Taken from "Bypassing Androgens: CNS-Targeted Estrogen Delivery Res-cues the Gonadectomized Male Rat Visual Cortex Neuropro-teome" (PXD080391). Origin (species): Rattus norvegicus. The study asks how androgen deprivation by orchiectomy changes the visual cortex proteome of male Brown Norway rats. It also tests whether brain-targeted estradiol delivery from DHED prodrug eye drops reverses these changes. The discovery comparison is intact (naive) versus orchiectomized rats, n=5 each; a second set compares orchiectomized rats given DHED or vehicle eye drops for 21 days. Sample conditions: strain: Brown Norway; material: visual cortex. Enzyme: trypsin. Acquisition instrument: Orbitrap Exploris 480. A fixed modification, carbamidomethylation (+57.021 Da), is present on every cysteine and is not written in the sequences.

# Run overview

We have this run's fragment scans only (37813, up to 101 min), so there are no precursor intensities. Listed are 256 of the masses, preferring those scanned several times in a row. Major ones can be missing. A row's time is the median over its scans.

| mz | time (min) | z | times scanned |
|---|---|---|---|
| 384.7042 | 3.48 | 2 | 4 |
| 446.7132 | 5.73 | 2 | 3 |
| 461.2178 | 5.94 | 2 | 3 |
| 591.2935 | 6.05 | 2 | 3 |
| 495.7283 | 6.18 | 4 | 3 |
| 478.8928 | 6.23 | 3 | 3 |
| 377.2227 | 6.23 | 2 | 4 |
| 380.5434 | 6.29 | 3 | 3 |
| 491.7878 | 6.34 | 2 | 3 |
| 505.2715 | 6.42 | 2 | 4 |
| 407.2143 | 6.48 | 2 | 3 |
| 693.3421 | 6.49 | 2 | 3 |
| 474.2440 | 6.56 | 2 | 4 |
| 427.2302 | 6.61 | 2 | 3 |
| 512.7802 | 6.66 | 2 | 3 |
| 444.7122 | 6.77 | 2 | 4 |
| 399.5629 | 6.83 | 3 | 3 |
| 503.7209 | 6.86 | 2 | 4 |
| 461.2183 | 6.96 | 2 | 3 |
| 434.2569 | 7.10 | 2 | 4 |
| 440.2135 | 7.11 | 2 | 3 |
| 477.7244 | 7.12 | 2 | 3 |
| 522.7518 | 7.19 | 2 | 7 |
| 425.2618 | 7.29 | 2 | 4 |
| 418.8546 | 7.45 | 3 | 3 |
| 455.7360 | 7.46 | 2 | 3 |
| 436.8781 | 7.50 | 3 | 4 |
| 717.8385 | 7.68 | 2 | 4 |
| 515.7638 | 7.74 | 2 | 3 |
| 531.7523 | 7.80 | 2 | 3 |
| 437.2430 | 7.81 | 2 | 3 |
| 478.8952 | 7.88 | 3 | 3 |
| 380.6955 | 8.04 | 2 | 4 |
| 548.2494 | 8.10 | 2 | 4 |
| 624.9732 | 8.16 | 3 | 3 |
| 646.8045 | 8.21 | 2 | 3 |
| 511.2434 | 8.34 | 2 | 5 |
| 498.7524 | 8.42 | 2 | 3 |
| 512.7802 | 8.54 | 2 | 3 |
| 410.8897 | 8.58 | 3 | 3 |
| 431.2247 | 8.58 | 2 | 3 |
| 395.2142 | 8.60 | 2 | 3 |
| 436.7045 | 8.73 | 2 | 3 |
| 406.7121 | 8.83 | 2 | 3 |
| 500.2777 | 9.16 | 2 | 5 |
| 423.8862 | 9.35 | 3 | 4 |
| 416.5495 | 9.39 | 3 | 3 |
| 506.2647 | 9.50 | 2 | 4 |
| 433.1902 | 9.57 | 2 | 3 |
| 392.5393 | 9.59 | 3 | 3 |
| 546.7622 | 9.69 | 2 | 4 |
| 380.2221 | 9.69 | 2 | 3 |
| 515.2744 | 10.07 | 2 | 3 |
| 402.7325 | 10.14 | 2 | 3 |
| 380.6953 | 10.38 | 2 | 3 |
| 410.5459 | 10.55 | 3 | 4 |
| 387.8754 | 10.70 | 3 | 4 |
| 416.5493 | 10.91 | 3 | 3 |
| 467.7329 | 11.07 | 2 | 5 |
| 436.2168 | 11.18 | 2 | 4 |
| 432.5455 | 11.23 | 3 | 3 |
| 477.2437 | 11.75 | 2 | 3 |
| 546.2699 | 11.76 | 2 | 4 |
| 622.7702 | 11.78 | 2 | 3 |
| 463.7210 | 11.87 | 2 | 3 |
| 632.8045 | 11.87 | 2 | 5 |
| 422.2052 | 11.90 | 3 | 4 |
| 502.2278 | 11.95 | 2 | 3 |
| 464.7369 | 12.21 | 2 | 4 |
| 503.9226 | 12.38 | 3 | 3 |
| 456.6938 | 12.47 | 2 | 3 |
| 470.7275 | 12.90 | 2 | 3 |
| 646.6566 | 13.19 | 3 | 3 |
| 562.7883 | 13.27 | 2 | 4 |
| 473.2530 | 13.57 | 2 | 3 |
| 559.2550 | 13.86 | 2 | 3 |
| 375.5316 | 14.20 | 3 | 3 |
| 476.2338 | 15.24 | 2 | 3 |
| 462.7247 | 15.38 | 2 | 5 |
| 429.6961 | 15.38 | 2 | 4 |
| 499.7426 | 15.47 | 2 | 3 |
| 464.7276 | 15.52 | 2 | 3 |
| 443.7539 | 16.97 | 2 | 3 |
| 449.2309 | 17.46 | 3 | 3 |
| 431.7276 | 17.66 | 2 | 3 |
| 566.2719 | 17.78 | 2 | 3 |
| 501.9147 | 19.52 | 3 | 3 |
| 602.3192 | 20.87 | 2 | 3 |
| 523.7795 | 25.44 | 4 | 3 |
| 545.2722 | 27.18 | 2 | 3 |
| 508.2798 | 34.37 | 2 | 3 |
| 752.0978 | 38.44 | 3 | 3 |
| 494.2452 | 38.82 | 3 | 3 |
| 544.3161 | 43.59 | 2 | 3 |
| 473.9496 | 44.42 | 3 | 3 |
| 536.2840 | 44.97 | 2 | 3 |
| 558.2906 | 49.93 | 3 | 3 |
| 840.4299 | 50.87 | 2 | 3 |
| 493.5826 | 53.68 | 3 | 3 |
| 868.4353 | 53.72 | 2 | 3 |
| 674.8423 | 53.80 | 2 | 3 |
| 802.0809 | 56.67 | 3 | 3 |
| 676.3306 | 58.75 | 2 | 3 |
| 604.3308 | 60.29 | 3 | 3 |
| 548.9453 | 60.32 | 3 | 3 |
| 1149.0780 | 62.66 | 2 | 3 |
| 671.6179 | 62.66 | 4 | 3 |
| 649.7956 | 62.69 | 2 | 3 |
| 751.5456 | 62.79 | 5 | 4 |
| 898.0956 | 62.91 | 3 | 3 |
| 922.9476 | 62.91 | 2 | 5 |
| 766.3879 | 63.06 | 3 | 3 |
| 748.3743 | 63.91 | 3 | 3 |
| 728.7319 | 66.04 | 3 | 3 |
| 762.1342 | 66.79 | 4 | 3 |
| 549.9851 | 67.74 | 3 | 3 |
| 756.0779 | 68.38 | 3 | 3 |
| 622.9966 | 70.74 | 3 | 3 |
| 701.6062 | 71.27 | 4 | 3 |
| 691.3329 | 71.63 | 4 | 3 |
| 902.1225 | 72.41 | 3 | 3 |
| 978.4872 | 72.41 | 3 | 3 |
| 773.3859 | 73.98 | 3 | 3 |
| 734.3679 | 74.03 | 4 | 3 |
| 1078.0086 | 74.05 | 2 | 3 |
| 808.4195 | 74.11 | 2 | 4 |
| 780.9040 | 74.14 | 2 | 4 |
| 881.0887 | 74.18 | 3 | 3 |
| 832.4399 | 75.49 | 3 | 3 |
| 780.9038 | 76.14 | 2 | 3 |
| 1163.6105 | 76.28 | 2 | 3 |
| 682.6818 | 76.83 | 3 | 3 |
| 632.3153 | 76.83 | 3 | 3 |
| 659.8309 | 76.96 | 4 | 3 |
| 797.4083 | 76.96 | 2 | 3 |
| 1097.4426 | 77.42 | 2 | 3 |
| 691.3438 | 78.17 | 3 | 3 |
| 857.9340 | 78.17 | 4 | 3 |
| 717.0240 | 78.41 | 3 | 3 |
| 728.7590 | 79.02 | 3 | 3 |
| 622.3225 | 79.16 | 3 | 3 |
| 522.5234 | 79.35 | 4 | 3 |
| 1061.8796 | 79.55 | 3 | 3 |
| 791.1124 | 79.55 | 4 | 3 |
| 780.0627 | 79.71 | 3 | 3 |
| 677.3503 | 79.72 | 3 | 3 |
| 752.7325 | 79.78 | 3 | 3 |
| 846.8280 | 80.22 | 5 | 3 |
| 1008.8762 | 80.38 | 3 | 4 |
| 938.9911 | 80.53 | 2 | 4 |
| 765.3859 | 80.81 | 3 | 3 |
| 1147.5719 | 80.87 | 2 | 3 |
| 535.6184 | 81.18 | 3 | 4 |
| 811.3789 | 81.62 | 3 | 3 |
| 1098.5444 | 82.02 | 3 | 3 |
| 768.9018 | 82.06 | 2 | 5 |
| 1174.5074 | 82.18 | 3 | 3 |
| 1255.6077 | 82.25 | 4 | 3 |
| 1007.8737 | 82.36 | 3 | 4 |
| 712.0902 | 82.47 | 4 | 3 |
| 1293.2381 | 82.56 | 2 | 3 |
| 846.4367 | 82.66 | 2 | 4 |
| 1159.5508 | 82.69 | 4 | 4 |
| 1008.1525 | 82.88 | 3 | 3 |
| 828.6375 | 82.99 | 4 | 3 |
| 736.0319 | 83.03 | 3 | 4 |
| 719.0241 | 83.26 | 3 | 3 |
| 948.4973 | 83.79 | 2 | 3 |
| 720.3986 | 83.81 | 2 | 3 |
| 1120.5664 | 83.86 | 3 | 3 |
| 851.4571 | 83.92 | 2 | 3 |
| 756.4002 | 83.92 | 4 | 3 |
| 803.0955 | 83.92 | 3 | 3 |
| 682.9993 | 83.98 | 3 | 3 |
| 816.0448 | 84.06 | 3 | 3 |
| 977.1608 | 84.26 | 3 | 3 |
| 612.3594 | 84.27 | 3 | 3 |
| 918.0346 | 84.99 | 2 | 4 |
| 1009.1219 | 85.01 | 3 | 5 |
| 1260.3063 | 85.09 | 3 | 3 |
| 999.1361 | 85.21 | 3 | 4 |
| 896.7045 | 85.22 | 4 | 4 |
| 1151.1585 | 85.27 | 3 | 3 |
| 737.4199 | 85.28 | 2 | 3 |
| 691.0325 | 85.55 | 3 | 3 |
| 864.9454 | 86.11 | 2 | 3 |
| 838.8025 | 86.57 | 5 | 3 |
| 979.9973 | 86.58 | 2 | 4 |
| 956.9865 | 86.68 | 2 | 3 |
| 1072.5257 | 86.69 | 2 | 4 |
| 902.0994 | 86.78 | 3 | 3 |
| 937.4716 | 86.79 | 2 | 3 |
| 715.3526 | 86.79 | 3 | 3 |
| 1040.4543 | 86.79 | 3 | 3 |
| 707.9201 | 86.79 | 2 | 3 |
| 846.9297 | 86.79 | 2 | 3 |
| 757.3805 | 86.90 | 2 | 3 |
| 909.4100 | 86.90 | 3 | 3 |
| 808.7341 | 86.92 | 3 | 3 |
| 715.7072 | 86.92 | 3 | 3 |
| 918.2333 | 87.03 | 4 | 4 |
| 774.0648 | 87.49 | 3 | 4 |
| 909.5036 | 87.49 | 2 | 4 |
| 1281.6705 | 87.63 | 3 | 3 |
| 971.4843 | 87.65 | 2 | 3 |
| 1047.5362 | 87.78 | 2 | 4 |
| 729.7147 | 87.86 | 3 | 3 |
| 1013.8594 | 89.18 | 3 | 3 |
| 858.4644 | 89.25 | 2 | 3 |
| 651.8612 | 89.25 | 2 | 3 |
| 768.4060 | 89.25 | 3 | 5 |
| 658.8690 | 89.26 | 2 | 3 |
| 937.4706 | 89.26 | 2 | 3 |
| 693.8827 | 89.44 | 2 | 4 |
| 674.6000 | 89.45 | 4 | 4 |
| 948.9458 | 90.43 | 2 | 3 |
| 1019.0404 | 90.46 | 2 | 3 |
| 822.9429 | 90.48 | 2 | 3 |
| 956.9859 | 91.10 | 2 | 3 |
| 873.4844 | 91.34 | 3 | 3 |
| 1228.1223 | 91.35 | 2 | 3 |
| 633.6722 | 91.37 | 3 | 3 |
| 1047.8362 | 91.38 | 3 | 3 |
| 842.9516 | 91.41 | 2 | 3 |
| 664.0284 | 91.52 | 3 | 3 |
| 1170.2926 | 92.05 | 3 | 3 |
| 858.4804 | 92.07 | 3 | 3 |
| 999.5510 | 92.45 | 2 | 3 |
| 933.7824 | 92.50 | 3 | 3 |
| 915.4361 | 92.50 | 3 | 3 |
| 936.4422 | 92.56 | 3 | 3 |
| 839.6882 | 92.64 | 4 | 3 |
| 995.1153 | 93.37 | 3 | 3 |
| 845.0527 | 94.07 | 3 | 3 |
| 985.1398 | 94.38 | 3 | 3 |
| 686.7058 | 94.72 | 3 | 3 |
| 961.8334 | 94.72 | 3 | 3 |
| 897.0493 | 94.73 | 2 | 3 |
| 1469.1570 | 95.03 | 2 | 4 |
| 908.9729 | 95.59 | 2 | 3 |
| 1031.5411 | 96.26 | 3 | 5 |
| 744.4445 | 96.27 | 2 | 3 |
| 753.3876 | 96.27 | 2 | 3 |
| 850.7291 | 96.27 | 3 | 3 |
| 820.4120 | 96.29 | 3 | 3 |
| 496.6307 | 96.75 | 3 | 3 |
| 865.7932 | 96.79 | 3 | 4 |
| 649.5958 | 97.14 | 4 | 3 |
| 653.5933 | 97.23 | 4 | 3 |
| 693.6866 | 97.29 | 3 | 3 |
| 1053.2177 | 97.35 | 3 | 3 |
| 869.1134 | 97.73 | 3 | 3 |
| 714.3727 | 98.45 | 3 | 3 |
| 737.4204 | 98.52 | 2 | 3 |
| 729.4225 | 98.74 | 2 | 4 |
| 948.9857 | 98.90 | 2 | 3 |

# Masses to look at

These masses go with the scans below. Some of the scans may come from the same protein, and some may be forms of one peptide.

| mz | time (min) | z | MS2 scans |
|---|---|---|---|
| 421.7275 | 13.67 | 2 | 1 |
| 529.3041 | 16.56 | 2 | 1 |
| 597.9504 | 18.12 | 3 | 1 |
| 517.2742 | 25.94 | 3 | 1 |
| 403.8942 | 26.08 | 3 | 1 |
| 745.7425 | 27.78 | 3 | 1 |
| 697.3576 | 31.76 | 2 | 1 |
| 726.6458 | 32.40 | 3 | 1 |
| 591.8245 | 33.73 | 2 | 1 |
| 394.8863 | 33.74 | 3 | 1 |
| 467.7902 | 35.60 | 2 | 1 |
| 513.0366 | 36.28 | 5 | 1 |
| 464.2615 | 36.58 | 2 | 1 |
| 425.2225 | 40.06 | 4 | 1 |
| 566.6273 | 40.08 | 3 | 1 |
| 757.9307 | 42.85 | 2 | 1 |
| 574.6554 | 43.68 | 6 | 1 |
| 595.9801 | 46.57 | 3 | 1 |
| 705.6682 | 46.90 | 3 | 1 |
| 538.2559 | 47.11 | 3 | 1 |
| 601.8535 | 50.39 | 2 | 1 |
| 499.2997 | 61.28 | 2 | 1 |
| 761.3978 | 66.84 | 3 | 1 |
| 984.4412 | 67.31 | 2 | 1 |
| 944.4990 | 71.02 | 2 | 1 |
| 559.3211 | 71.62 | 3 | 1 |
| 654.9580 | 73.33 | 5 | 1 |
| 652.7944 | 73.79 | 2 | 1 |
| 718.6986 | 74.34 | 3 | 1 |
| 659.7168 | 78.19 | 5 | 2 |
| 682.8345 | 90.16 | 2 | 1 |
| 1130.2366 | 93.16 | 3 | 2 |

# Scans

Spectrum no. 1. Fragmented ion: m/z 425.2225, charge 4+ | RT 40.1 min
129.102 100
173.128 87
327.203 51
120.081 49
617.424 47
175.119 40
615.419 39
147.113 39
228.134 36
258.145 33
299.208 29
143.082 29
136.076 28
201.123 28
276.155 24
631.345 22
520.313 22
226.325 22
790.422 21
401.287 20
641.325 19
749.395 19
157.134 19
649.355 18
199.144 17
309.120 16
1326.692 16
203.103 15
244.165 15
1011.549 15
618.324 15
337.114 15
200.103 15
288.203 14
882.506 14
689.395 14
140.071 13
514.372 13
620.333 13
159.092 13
Potential peptides:
* AAQTSDLEKIHLDEK, 0.99
Ion assignments: 129.102: y1-H2O, 147.113: y1, 258.145: y2-H2O, 143.082: b2, 276.155: y2, 641.325: y5, 1326.692: y11, 1011.549: y8, 882.506: y7, 620.333: y10²⁺

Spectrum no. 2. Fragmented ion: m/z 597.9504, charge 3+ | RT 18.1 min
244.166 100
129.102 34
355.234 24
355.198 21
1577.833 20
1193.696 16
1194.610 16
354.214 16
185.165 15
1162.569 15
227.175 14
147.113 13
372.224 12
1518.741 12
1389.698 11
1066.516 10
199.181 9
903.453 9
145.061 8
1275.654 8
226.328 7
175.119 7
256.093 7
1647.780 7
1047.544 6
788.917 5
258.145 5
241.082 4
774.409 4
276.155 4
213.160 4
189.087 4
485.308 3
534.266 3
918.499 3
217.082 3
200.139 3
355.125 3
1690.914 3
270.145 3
Potential peptides:
* GSEENLDETREQKEK, 0.99
Ion assignments: 129.102: y1-H2O, 1162.569: y9, 147.113: y1, 1518.741: y12, 1389.698: y11, 145.061: b2, 1275.654: y10, 256.093: b3-H2O, 1647.780: y13, 1047.544: y8, 258.145: y2-H2O, 276.155: y2, 918.499: y7

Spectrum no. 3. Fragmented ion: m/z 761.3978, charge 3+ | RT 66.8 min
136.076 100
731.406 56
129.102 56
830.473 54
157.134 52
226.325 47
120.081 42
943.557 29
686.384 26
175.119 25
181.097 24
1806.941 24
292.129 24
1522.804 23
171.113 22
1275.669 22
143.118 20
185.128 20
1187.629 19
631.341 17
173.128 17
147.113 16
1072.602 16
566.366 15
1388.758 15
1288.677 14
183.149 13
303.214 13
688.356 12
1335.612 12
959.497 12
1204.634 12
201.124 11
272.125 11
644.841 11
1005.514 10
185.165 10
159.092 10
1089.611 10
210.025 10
Potential peptides:
* ALYQAEAFIADFKQPNEAKK, 0.90
Ion assignments: 136.076: Y immonium, 129.102: y1-H2O, 157.134: a2, 120.081: F immonium, 686.384: y6, 1806.941: y16, 1275.669: y11, 185.128: b2, 147.113: y1, 1388.758: y12, 959.497: y17-NH3²⁺, 1204.634: y10, 272.125: internal AEA, 1089.611: y9

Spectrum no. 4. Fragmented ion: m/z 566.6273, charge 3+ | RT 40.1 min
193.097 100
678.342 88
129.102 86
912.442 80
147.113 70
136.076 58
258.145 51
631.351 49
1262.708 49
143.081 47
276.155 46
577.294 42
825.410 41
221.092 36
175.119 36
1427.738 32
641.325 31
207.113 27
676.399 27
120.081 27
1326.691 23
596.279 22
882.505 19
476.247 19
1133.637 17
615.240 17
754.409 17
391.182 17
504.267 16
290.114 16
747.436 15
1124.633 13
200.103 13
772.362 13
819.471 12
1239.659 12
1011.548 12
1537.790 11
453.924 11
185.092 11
The same neutral mass as scan 1, at another charge and at about the same time. The peaks in common include scan 1's b2, y1, y2, y5, y7, y8 and y11.
Potential peptides:
* AAQTSDLEKIHLDEK, 0.99
Ion assignments: 129.102: y1-H2O, 147.113: y1, 258.145: y2-H2O, 143.081: b2, 276.155: y2, 1427.738: y12, 641.325: y5, 1326.691: y11, 882.505: y7, 754.409: y6, 391.182: y3, 504.267: y4, 1124.633: y9, 1239.659: y10, 1011.548: y8, 1537.790: y13-H2O
Another precursor seems to contribute: GYSFTTTAER, charge 2, m/z 566.77; its peaks: 175.119: y1, 221.092: b2, 476.247: y4, 577.294: y5, 678.342: y6, 825.410: y7, 912.442: y8

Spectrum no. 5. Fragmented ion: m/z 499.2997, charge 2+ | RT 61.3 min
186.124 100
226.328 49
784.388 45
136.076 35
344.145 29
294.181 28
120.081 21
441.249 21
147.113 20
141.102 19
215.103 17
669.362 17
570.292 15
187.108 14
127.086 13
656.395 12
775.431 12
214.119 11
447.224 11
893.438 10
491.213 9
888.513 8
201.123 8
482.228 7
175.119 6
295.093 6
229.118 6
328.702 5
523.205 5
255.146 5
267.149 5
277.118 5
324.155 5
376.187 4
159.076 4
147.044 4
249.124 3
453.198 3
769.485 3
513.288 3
Potential peptides:
* EVLPELGIK, 0.90
Ion assignments: 147.113: y1, 656.395: y6, 201.123: a2, 229.118: b2, 328.702: y6²⁺, 769.485: y7
Another precursor seems to contribute: NVDVEFFK, charge 2, m/z 499.25; its peaks: 214.119: b2, 294.181: y2, 441.249: y3, 570.292: y4, 669.362: y5, 784.388: y6

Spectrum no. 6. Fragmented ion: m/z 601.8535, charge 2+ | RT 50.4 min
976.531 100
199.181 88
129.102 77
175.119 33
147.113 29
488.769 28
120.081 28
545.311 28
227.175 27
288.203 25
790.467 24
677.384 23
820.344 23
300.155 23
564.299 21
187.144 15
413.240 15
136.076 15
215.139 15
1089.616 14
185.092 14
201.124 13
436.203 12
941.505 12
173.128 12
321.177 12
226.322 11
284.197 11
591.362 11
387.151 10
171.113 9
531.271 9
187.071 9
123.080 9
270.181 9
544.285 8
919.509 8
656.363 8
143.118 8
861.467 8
Potential peptides:
* LLGELLKDSSK, 0.99
Ion assignments: 976.531: y9, 199.181: a2, 129.102: y1-H2O, 147.113: y1, 488.769: y9²⁺, 545.311: y10²⁺, 227.175: b2, 790.467: y7, 677.384: y6, 300.155: internal LGE, 564.299: y5, 413.240: b4, 1089.616: y10, 436.203: y4, 321.177: y3, 284.197: b3, 171.113: internal LG, 187.071: internal GE, 919.509: y8, 143.118: internal LG-CO

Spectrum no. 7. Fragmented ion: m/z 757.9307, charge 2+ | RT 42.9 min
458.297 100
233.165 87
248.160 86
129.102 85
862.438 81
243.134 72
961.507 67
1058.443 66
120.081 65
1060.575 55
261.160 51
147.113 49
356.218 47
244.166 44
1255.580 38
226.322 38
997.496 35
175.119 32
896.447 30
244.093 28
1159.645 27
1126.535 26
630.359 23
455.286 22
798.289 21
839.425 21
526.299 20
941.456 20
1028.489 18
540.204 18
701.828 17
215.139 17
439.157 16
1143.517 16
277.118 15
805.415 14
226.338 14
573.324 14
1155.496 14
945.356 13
Potential peptides:
* IEIVVVGTGNKTER, 0.99
Ion assignments: 862.438: y8, 243.134: b2, 961.507: y9, 1060.575: y10, 356.218: b3, 175.119: y1, 1159.645: y11, 455.286: b4, 215.139: a2, 805.415: y7
Another precursor seems to contribute: LFEETGHEDPITK, charge 2, m/z 758.37; its peaks: 147.113: y1, 248.160: y2, 261.160: b2, 458.297: y4, 573.324: y5, 839.425: y7, 896.447: y8, 997.496: y9, 1058.443: b9, 1126.535: y10, 1155.496: b10, 1255.580: y11

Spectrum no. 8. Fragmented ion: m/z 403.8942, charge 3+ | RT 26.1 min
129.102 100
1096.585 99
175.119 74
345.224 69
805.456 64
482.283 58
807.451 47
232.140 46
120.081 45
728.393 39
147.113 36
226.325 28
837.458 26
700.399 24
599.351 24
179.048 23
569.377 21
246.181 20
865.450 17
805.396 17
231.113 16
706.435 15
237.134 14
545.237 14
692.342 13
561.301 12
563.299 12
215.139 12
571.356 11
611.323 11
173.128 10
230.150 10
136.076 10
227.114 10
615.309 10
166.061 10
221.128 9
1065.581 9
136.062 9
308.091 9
Potential peptides:
* ISRLEEHLGR, 0.99
Ion assignments: 1096.585: y9, 175.119: y1, 345.224: y3, 482.283: y4, 232.140: y2, 728.393: b6, 837.458: a7, 700.399: a6, 599.351: b5, 865.450: b7, 571.356: a5, 611.323: y5, 173.128: a2

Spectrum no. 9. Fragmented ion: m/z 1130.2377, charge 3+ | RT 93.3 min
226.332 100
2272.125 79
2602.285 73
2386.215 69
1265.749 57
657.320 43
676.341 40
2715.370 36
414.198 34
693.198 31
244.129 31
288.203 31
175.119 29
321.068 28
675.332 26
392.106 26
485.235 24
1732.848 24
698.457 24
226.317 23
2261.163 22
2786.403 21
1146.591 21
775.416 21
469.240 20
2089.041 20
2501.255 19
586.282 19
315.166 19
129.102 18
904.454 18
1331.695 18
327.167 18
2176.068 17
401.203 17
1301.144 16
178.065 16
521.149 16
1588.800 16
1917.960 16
Potential peptides:
* SGVSTATAITDIPSGNLAGSGEAGKLEEVMQELR, 0.90
Ion assignments: 2272.125: y22, 657.320: b8-H2O, 676.341: y5, 414.198: b5-H2O, 244.129: b3, 288.203: y2, 175.119: y1, 675.332: b8, 485.235: b6-H2O, 1732.848: y16, 1146.591: y9, 775.416: y6, 469.240: internal PSGNL, 586.282: b7-H2O, 904.454: y7, 1331.695: y11, 401.203: internal AITD, 1301.144: y25²⁺, 1588.800: y14
Another precursor seems to contribute: CCAEGDPPACYGTVLAEFQPLVEEPKNLVK, charge 3, m/z 1131.21; its peaks: 321.068: b2, 392.106: b3, 521.149: b4, 693.198: b6, 698.457: y6, 1265.749: y11

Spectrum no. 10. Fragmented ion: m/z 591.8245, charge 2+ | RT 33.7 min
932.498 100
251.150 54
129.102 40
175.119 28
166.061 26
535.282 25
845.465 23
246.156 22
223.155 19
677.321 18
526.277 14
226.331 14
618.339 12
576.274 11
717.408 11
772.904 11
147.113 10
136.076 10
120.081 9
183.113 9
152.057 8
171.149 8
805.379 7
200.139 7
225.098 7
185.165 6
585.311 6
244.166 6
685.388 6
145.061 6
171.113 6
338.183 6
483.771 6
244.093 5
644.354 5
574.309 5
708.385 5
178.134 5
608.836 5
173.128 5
Potential peptides:
* LHSQVLQAMR, 0.99
Ion assignments: 932.498: y8, 251.150: b2, 175.119: y1, 535.282: y9²⁺, 845.465: y7, 223.155: a2, 526.277: y9-H2O²⁺, 618.339: y5, 717.408: y6, 225.098: internal HS, 338.183: b3

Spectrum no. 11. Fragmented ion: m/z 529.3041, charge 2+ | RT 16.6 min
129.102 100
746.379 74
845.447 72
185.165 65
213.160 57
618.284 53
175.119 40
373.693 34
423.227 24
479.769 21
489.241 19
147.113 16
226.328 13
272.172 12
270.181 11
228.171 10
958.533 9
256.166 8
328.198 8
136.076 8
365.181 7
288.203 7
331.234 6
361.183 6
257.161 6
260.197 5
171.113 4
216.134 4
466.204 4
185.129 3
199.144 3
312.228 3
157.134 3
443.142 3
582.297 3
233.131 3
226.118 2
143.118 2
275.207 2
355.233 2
Potential peptides:
* VLVKEQGER, 0.99
Ion assignments: 746.379: y6, 845.447: y7, 185.165: a2, 213.160: b2, 618.284: y5, 175.119: y1, 373.693: y6²⁺, 423.227: y7²⁺, 479.769: y8²⁺, 489.241: y4, 228.171: internal VK, 958.533: y8, 365.181: y6-NH3²⁺, 361.183: y3, 312.228: b3

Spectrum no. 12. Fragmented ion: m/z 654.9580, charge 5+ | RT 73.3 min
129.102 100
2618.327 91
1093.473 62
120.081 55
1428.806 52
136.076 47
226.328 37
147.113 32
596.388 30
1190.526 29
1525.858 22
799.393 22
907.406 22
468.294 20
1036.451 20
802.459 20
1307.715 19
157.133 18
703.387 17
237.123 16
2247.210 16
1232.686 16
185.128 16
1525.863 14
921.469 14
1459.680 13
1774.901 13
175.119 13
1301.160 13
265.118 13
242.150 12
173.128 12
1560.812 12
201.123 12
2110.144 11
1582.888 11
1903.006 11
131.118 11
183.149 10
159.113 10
Potential peptides: unidentified

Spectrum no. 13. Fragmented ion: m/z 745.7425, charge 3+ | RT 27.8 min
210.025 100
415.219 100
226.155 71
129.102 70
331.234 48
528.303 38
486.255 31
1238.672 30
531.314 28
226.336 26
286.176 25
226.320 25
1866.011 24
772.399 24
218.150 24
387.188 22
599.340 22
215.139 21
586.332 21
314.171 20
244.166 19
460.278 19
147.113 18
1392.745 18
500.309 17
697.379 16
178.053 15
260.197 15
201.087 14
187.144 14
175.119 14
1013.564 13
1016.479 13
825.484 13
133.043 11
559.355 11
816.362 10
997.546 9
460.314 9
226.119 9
Potential peptides:
* SGPKPFSAPKPQTSPSPKPATK, 0.90
Ion assignments: 129.102: y1-H2O, 1238.672: y12, 1866.011: y18, 772.399: b8, 147.113: y1, 1013.564: y10, 825.484: y8, 997.546: b10

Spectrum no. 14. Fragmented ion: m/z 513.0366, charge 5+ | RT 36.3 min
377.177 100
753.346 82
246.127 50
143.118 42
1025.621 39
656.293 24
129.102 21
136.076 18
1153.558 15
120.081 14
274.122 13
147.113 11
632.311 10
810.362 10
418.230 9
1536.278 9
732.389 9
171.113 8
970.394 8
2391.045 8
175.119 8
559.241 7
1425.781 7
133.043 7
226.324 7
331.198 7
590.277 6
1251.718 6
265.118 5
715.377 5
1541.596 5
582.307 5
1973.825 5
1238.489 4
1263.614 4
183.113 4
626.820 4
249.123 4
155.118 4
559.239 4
Potential peptides:
* AVGRLEAVSHTSDMHCGYGDSPSK, 0.90
Ion assignments: 377.177: y7²⁺, 753.346: y7, 143.118: a2, 129.102: y1-H2O, 136.076: Y immonium, 147.113: y1, 810.362: y8, 418.230: y4, 171.113: b2, 970.394: y9, 2391.045: y22, 133.043: C(cam) immonium, 331.198: y3, 590.277: y6, 1541.596: y14, 1238.489: y11

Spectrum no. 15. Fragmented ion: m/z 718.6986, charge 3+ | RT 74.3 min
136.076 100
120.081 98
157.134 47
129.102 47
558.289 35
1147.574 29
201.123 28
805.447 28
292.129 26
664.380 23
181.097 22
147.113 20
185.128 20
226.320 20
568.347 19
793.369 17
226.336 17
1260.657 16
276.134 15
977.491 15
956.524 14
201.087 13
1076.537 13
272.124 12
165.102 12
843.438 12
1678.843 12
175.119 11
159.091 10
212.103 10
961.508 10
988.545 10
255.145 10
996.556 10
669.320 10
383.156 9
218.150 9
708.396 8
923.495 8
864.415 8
Compared with scan 3, the neutral mass is about 128.10 Da lighter. Recurring here: that scan's b2 and y1. Moved by the same mass: that scan's y6 to 558.289 (y5 here), y9 to 961.508 (y8 here), y10 to 1076.537 (y9 here), y11 to 1147.574 (y10 here), y12 to 1260.657 (y11 here).
Potential peptides:
* ALYQAEAFIADFKQPNEAK, 0.99
Ion assignments: 136.076: Y immonium, 120.081: F immonium, 157.134: a2, 129.102: y1-H2O, 558.289: y5, 1147.574: y10, 201.123: y2-NH3, 292.129: internal YQ, 147.113: y1, 185.128: b2, 1260.657: y11, 201.087: internal AE, 1076.537: y9, 272.124: internal AEA, 1678.843: y15, 212.103: internal PN, 961.508: y8, 669.320: y6-NH3, 218.150: y2
Another precursor seems to contribute: KFTPNPSAIFQTSAPQALHV, charge 3, m/z 718.72; its peaks: 255.145: y2, 664.380: y6, 843.438: b8, 923.495: y9, 956.524: b9

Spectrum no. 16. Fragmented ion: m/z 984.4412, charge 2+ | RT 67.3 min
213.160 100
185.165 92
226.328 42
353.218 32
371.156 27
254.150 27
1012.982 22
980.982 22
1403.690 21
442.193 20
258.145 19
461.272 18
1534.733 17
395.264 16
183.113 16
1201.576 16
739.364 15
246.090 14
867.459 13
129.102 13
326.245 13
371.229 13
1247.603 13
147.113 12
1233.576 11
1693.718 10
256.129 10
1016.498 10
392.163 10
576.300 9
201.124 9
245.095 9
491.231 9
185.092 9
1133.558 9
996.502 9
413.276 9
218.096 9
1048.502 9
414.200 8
Potential peptides:
* NMAPDLRQDFNMMEQK, 0.60
* something else, 0.40
Ion assignments: 258.145: y2-NH3, 246.090: b2, 129.102: y1-H2O, 147.113: y1, 1693.718: b14, 218.096: a2
Another precursor seems to contribute: VIISAPSADAPMFVM(+15.99)GVNHEKYDNSLK, charge 3, m/z 983.82; its peaks: 213.160: b2, 326.245: b3, 413.276: b4, 461.272: y4, 576.300: y5, 739.364: y6, 867.459: y7, 996.502: y8, 1133.558: y9, 1247.603: y10, 1403.690: y12

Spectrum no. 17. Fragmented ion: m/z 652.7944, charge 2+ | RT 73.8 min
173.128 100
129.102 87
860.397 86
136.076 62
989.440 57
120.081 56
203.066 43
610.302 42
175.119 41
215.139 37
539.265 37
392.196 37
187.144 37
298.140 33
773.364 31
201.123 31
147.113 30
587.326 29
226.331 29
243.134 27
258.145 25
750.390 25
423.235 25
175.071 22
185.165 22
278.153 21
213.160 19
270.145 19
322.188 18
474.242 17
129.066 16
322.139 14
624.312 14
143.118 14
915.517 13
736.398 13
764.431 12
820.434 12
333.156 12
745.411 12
Potential peptides: unknown

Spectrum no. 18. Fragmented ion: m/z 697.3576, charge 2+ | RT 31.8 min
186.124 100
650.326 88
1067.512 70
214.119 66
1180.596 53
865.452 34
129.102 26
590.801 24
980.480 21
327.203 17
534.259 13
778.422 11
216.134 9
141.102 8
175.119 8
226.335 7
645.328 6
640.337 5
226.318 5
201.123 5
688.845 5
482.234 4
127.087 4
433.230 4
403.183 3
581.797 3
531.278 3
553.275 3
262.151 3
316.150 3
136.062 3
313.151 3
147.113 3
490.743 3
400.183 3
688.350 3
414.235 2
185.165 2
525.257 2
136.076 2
Potential peptides:
* NVLSDSKPAGYSR, 0.99
Ion assignments: 186.124: a2, 650.326: y6, 1067.512: y10, 214.119: b2, 1180.596: y11, 865.452: y8, 590.801: y11²⁺, 980.480: y9, 327.203: b3, 534.259: y10²⁺, 778.422: y7, 216.134: internal SK, 175.119: y1, 640.337: y12²⁺, 201.123: internal LS, 688.845: p-NH3²⁺, 482.234: y4, 433.230: y8²⁺, 403.183: internal LSDS, 581.797: y11-H2O²⁺, 553.275: y5, 262.151: y2, 316.150: internal LSD, 490.743: y9²⁺, 688.350: p-H2O²⁺, 414.235: b4, 525.257: y10-H2O²⁺, 136.076: Y immonium

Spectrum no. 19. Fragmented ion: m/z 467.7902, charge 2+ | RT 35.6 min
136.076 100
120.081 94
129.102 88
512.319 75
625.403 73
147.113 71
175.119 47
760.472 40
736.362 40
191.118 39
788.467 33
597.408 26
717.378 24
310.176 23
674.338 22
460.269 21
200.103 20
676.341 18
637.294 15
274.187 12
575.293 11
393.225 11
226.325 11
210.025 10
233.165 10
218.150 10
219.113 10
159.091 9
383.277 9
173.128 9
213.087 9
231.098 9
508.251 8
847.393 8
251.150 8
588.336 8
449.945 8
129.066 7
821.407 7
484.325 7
Potential peptides:
* RIIELYK, 0.90
Ion assignments: 136.076: Y immonium, 129.102: y1-H2O, 512.319: b4, 625.403: b5, 147.113: y1, 760.472: a6, 788.467: b6, 597.408: a5, 310.176: y2, 383.277: b3, 484.325: a4

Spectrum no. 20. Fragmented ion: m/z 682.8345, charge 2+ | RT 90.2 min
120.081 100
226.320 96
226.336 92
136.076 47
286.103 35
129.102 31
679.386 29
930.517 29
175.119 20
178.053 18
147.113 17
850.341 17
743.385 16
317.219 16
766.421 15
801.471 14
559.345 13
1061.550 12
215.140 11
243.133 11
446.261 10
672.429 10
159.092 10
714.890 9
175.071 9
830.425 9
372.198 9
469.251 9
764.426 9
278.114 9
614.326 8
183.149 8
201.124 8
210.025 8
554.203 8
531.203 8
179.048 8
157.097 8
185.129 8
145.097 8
Potential peptides:
* DSTMEEILEGLK, 0.99
Ion assignments: 286.103: b3-H2O, 129.102: y1-H2O, 930.517: y8, 147.113: y1, 317.219: y3, 801.471: y7, 559.345: y5, 1061.550: y9, 446.261: y4, 672.429: y6, 175.071: a2

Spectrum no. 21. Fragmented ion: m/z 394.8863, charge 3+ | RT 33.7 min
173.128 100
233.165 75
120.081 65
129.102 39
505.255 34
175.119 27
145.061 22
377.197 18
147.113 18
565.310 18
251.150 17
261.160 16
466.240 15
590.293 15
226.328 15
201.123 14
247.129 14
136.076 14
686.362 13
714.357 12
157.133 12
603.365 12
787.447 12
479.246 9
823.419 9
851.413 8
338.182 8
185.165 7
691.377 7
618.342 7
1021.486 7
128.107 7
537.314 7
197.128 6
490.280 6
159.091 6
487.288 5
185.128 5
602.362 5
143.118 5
The same neutral mass as scan 10, at another charge and at about the same time. Shared peaks include scan 10's b2, b3, y1 and y5.
Potential peptides:
* LHSQVLQAMR, 0.99
Ion assignments: 505.255: y4, 175.119: y1, 377.197: y3, 565.310: b5, 251.150: b2, 466.240: b4, 338.182: b3, 618.342: y5, 537.314: a5

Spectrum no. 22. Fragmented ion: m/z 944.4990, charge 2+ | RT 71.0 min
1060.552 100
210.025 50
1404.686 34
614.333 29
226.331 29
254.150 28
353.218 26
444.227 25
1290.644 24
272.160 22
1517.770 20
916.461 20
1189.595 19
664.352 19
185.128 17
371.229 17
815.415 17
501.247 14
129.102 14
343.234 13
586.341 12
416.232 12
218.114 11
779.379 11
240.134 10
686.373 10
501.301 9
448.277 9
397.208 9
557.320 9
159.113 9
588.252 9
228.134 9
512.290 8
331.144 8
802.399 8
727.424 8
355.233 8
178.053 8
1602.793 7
Potential peptides:
* LASVLNTEPALDSELTSK, 0.99
Ion assignments: 1060.552: y10, 1404.686: y13, 254.150: b3-H2O, 353.218: b4-H2O, 1290.644: y12, 272.160: b3, 1517.770: y14, 1189.595: y11, 664.352: y6, 185.128: b2, 371.229: b4, 129.102: y1-H2O, 343.234: a4, 779.379: y7, 448.277: y4, 397.208: internal PALD, 228.134: internal LN

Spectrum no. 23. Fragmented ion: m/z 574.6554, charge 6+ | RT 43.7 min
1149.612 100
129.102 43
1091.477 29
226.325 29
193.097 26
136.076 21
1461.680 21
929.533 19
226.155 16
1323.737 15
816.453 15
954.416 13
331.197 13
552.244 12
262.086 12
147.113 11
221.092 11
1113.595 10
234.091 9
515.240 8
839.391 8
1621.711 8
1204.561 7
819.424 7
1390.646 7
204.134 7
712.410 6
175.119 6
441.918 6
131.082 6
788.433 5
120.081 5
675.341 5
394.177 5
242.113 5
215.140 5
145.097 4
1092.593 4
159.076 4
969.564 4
Potential peptides:
* SGPKPFSAPKPQTSPSPKPATKKEPALLELEGK, 0.60
* something else, 0.40
Ion assignments: 129.102: y1-H2O, 147.113: y1, 204.134: y2, 120.081: F immonium, 242.113: b3, 969.564: y9
Another precursor seems to contribute: TCAWIHDSSLSASCK, charge 3, m/z 574.92; its peaks: 262.086: b2, 394.177: y3, 552.244: y5, 839.391: y8, 954.416: y9, 1091.477: y10, 1204.561: y11, 1390.646: y12, 1461.680: y13, 1621.711: y14

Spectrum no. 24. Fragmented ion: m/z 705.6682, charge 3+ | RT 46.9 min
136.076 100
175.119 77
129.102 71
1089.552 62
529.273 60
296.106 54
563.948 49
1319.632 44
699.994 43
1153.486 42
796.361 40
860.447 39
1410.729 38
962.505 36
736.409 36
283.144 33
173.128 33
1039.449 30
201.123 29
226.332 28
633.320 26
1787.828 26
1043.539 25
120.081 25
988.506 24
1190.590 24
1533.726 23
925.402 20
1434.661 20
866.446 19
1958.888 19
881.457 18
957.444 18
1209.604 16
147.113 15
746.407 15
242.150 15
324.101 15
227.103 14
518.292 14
Potential peptides:
* YFDRVDENNPEYLRER, 0.99
Ion assignments: 136.076: Y immonium, 175.119: y1, 563.948: y13³⁺, 1319.632: y10, 699.994: p-NH3³⁺, 1153.486: b9, 796.361: b6, 962.505: y7, 736.409: y5, 283.144: a2, 1039.449: b8, 1787.828: y14-NH3, 120.081: F immonium, 1190.590: y9, 1533.726: y12, 925.402: b7, 1434.661: y11, 227.103: internal PE

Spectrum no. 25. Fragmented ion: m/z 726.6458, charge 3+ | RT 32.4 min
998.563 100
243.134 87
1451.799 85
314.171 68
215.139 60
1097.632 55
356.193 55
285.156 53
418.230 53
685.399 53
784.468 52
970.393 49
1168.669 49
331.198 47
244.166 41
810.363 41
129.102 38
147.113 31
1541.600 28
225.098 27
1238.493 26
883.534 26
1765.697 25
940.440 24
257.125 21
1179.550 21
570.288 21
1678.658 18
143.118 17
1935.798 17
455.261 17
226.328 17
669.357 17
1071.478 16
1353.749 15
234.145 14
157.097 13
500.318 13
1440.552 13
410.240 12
Compared with scan 14, this peptide measures about 383.23 Da lighter. Recurring here: that scan's y1, y3, y4, y8, y9, y11 and y14.
Potential peptides:
* LEAVSHTSDMHCGYGDSPSK, 0.99
Ion assignments: 243.134: b2, 314.171: b3, 215.139: a2, 418.230: y4, 970.393: y9, 331.198: y3, 810.363: y8, 129.102: y1-H2O, 147.113: y1, 1541.600: y14, 225.098: internal SH, 1238.493: y11, 1765.697: y16, 940.440: b9, 1678.658: y15, 1935.798: y18, 1071.478: b10, 234.145: y2, 157.097: y3-H2O²⁺, 1440.552: y13
Another precursor seems to contribute: VGQAVDVVGQAGKPK, charge 2, m/z 726.91; its peaks: 244.166: y2, 285.156: b3, 356.193: b4, 455.261: b5, 500.318: y5, 570.288: b6, 669.357: b7, 685.399: y7, 784.468: y8, 883.534: y9, 998.563: y10, 1097.632: y11, 1168.669: y12, 1353.749: y14

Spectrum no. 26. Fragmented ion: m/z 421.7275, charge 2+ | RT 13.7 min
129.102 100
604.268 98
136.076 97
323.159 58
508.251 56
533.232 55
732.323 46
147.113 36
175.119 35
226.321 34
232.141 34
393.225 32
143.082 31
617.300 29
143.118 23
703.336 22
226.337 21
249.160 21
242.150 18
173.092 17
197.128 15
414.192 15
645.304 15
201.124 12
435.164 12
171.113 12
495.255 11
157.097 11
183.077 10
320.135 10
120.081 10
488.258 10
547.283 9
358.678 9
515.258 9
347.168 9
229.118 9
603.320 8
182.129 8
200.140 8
Potential peptides:
* KPEQGQR, 0.90
Ion assignments: 175.119: y1, 617.300: y5, 488.258: y4

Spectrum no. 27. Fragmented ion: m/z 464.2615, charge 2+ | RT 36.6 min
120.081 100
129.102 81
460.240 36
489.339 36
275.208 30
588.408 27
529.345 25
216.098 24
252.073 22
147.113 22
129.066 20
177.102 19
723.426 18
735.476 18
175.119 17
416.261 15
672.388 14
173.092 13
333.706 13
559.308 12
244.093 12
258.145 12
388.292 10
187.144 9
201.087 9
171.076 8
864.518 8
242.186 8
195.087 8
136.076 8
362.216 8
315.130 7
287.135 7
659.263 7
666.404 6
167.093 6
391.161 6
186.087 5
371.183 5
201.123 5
Potential peptides:
* GFGHLLQR, 0.99
Ion assignments: 120.081: F immonium, 529.345: y4, 177.102: a2, 723.426: y6, 175.119: y1, 416.261: y3, 333.706: y5²⁺, 362.216: y6²⁺, 666.404: y5
Another precursor seems to contribute: TNAENEFVTIKK, charge 3, m/z 465.25; its peaks: 147.113: y1, 216.098: b2, 275.208: y2, 287.135: b3, 388.292: y3, 489.339: y4, 588.408: y5, 659.263: b6, 735.476: y6, 864.518: y7

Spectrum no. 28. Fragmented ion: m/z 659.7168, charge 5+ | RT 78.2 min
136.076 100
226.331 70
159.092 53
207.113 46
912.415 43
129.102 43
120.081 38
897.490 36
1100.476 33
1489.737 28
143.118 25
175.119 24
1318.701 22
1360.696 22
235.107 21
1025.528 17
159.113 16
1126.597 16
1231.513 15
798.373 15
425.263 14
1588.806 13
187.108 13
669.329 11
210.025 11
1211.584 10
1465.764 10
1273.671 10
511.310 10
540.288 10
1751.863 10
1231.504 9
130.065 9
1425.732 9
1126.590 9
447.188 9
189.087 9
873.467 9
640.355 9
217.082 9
Potential peptides:
* AYAANSHQEQMLAQYVESFTQGSIEAHKR, 0.90
Ion assignments: 136.076: Y immonium, 207.113: a2, 120.081: F immonium, 897.490: y8, 1100.476: b10, 1489.737: y13, 175.119: y1, 1360.696: y12, 235.107: b2, 1126.597: y10, 1231.513: b11, 1588.806: y14, 1273.671: y11, 511.310: y4, 1751.863: y15, 189.087: internal ES-CO, 640.355: y5, 217.082: internal ES
Another precursor seems to contribute: GIWHNDNKTFLVWINEEDHLR, charge 4, m/z 659.83; its peaks: 425.263: y3, 540.288: y4, 669.329: y5, 798.373: y6, 912.415: y7, 1211.584: y9, 1425.732: b12

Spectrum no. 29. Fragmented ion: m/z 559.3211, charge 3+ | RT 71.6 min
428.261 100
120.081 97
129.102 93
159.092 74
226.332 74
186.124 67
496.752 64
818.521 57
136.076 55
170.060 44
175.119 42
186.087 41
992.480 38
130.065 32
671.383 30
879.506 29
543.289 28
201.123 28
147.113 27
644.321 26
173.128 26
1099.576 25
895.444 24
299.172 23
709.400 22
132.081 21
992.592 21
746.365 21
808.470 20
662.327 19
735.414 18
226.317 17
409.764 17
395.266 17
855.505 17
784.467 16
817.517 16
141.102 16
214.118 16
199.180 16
Potential peptides:
* NVSLGNVLAVAYATKR, 0.90
Ion assignments: 186.124: a2, 136.076: Y immonium, 175.119: y1, 879.506: y8, 709.400: y6, 992.592: y9, 808.470: y7, 214.118: b2
Another precursor seems to contribute: WGFGMDEALKDPVGR, charge 3, m/z 559.94; its peaks: 428.261: y4, 543.289: y5, 671.383: y6, 784.467: y7, 855.505: y8, 1099.576: y10

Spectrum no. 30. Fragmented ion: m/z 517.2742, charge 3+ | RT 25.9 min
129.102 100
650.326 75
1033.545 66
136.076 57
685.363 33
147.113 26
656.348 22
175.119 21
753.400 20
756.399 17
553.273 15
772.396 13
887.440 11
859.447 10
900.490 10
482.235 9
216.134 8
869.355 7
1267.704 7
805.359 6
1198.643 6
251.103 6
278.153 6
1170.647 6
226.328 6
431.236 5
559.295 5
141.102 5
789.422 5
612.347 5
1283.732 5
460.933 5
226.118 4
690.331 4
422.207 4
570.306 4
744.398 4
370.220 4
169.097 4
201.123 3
Compared with scan 18, the neutral mass is about 156.10 Da heavier. Recurring here: scan 18's y1, y4, y5 and y6. Shifted by that mass: scan 18's b2 to 370.220 (b3 here).
Potential peptides:
* RNVLSDSKPAGYSR, 0.99
Ion assignments: 650.326: y6, 136.076: Y immonium, 685.363: b6, 175.119: y1, 553.273: y5, 772.396: b7, 900.490: b8, 482.235: y4, 226.118: internal PAG, 744.398: a7, 370.220: b3

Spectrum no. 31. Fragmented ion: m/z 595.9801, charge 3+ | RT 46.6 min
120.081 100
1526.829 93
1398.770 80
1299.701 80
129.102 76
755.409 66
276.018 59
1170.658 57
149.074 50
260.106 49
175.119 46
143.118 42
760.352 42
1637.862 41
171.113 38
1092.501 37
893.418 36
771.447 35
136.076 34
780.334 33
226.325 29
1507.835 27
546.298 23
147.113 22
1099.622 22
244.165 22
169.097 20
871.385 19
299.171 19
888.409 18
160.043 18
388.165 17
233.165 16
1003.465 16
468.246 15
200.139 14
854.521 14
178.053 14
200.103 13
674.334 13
Potential peptides:
* MQQVEASLQPETLRR, 0.99
Ion assignments: 1526.829: y13, 1398.770: y12, 1299.701: y11, 755.409: y13-NH3²⁺, 1170.658: y10, 260.106: b2, 175.119: y1, 1637.862: y14-NH3, 771.447: y6, 1099.622: y9, 388.165: b3, 468.246: internal LQPE

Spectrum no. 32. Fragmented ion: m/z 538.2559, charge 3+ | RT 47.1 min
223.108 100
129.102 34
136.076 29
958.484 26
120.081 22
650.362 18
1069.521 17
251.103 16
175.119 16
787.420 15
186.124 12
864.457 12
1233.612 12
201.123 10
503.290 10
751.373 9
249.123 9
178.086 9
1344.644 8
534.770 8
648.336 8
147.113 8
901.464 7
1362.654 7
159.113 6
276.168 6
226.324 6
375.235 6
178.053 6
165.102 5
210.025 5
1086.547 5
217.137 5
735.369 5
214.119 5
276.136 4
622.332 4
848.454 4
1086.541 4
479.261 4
Potential peptides:
* SYEFQGNHFQVTR, 0.99
Ion assignments: 223.108: a2, 136.076: Y immonium, 958.484: y8, 120.081: F immonium, 650.362: y5, 1069.521: y9-NH3, 251.103: b2, 175.119: y1, 787.420: y6, 1233.612: y10, 201.123: internal VT, 503.290: y4, 1344.644: y11-H2O, 534.770: y9-H2O²⁺, 901.464: y7, 1362.654: y11, 276.168: y2, 375.235: y3, 1086.547: y9, 276.136: internal FQ

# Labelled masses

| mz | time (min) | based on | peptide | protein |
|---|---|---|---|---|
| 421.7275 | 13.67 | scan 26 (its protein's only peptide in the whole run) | KPEQGQR | Cpsf3 (rests on one peptide) |
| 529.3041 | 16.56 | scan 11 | VLVKEQGER | Coro1b |
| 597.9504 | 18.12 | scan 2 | GSEENLDETREQKEK | Add1 |
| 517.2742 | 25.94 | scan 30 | RNVLSDSKPAGYSR | Coro1b |
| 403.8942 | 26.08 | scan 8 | ISRLEEHLGR | Coro1b |
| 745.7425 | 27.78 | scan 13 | SGPKPFSAPKPQTSPSPKPATK | Cap1 |
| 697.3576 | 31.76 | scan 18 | NVLSDSKPAGYSR | Coro1b |
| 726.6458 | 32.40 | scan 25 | LEAVSHTSDMHCGYGDSPSK | Cap1 |
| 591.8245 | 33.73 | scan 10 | LHSQVLQAMR | Ndufaf3 |
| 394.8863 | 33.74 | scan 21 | LHSQVLQAMR | Ndufaf3 |
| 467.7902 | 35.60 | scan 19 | RIIELYK | Taldo1 |
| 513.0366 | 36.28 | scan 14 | AVGRLEAVSHTSDMHCGYGDSPSK | Cap1 |
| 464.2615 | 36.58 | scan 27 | GFGHLLQR | Serpina3l (or a close relative) |
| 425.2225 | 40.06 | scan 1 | AAQTSDLEKIHLDEK | Taldo1 |
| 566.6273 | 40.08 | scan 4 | AAQTSDLEKIHLDEK | Taldo1 |
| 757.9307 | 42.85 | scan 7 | IEIVVVGTGNKTER | Ndufaf3 |
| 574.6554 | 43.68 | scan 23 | SGPKPFSAPKPQTSPSPKPATKKEPALLELEGK (uncertain) | Cap1, if the peptide is right |
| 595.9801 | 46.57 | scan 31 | MQQVEASLQPETLRR | a variant or close relative of Serpina3l |
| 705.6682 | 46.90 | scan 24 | YFDRVDENNPEYLRER | Add1 |
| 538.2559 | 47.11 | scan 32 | SYEFQGNHFQVTR | Dpp3 |
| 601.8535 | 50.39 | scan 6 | LLGELLKDSSK | Taldo1 |
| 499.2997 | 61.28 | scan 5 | EVLPELGIK | Serpina3l (or a close relative) |
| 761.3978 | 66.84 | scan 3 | ALYQAEAFIADFKQPNEAKK | Serpina3l |
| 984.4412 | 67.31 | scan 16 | NMAPDLRQDFNMMEQK (uncertain) | Add1, if the peptide is right |
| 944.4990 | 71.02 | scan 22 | LASVLNTEPALDSELTSK | Dpp3 |
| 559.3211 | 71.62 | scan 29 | NVSLGNVLAVAYATKR | Dpp3 |
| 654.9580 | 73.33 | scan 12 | not assigned | - |
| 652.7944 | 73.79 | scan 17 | not assigned | - |
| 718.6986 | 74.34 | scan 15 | ALYQAEAFIADFKQPNEAK | Serpina3l |
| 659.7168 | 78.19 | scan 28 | AYAANSHQEQMLAQYVESFTQGSIEAHKR | Dpp3 |
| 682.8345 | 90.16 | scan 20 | DSTMEEILEGLK | Serpina3l |
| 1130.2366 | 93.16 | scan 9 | SGVSTATAITDIPSGNLAGSGEAGKLEEVMQELR | a variant or close relative of Coro1b |

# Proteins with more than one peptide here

- Scans 1, 4, 6 and 19: 3 peptides of Transaldolase (Taldo1, Q9EQS0). These scans cover residues 124-130, 259-269 and 278-292 of its 337 residues.
- Scans 2 and 24: 2 peptides of Alpha-adducin (Add1, Q63028). These scans cover residues 24-39 and 585-599 of its 735 residues. Scan 16 may belong here too.
- Scans 3, 5, 15, 20, 27 and 31: 6 peptides of Serine protease inhibitor A3L (Serpina3l, P05544) or of its close relatives.
- Scans 7, 10 and 21: 2 peptides of NADH dehydrogenase [ubiquinone] 1 alpha subcomplex assembly factor 3 (Ndufaf3, O08776). These scans cover residues 113-136 of its 185 residues.
- Scans 8, 9, 11, 18 and 30: 5 peptides of Coronin-1B (Coro1b, O89046) or of its close relatives.
- Scans 13, 14 and 25: 3 peptides of Adenylyl cyclase-associated protein 1 (Cap1, Q08163). These scans cover residues 14-37 and 294-315 of its 474 residues. Scan 23 may belong here too.
- Scans 22, 28, 29 and 32: 4 peptides of Dipeptidyl peptidase 3 (Dpp3, O55096). These scans cover residues 216-233, 236-248, 267-295 and 406-421 of its 738 residues.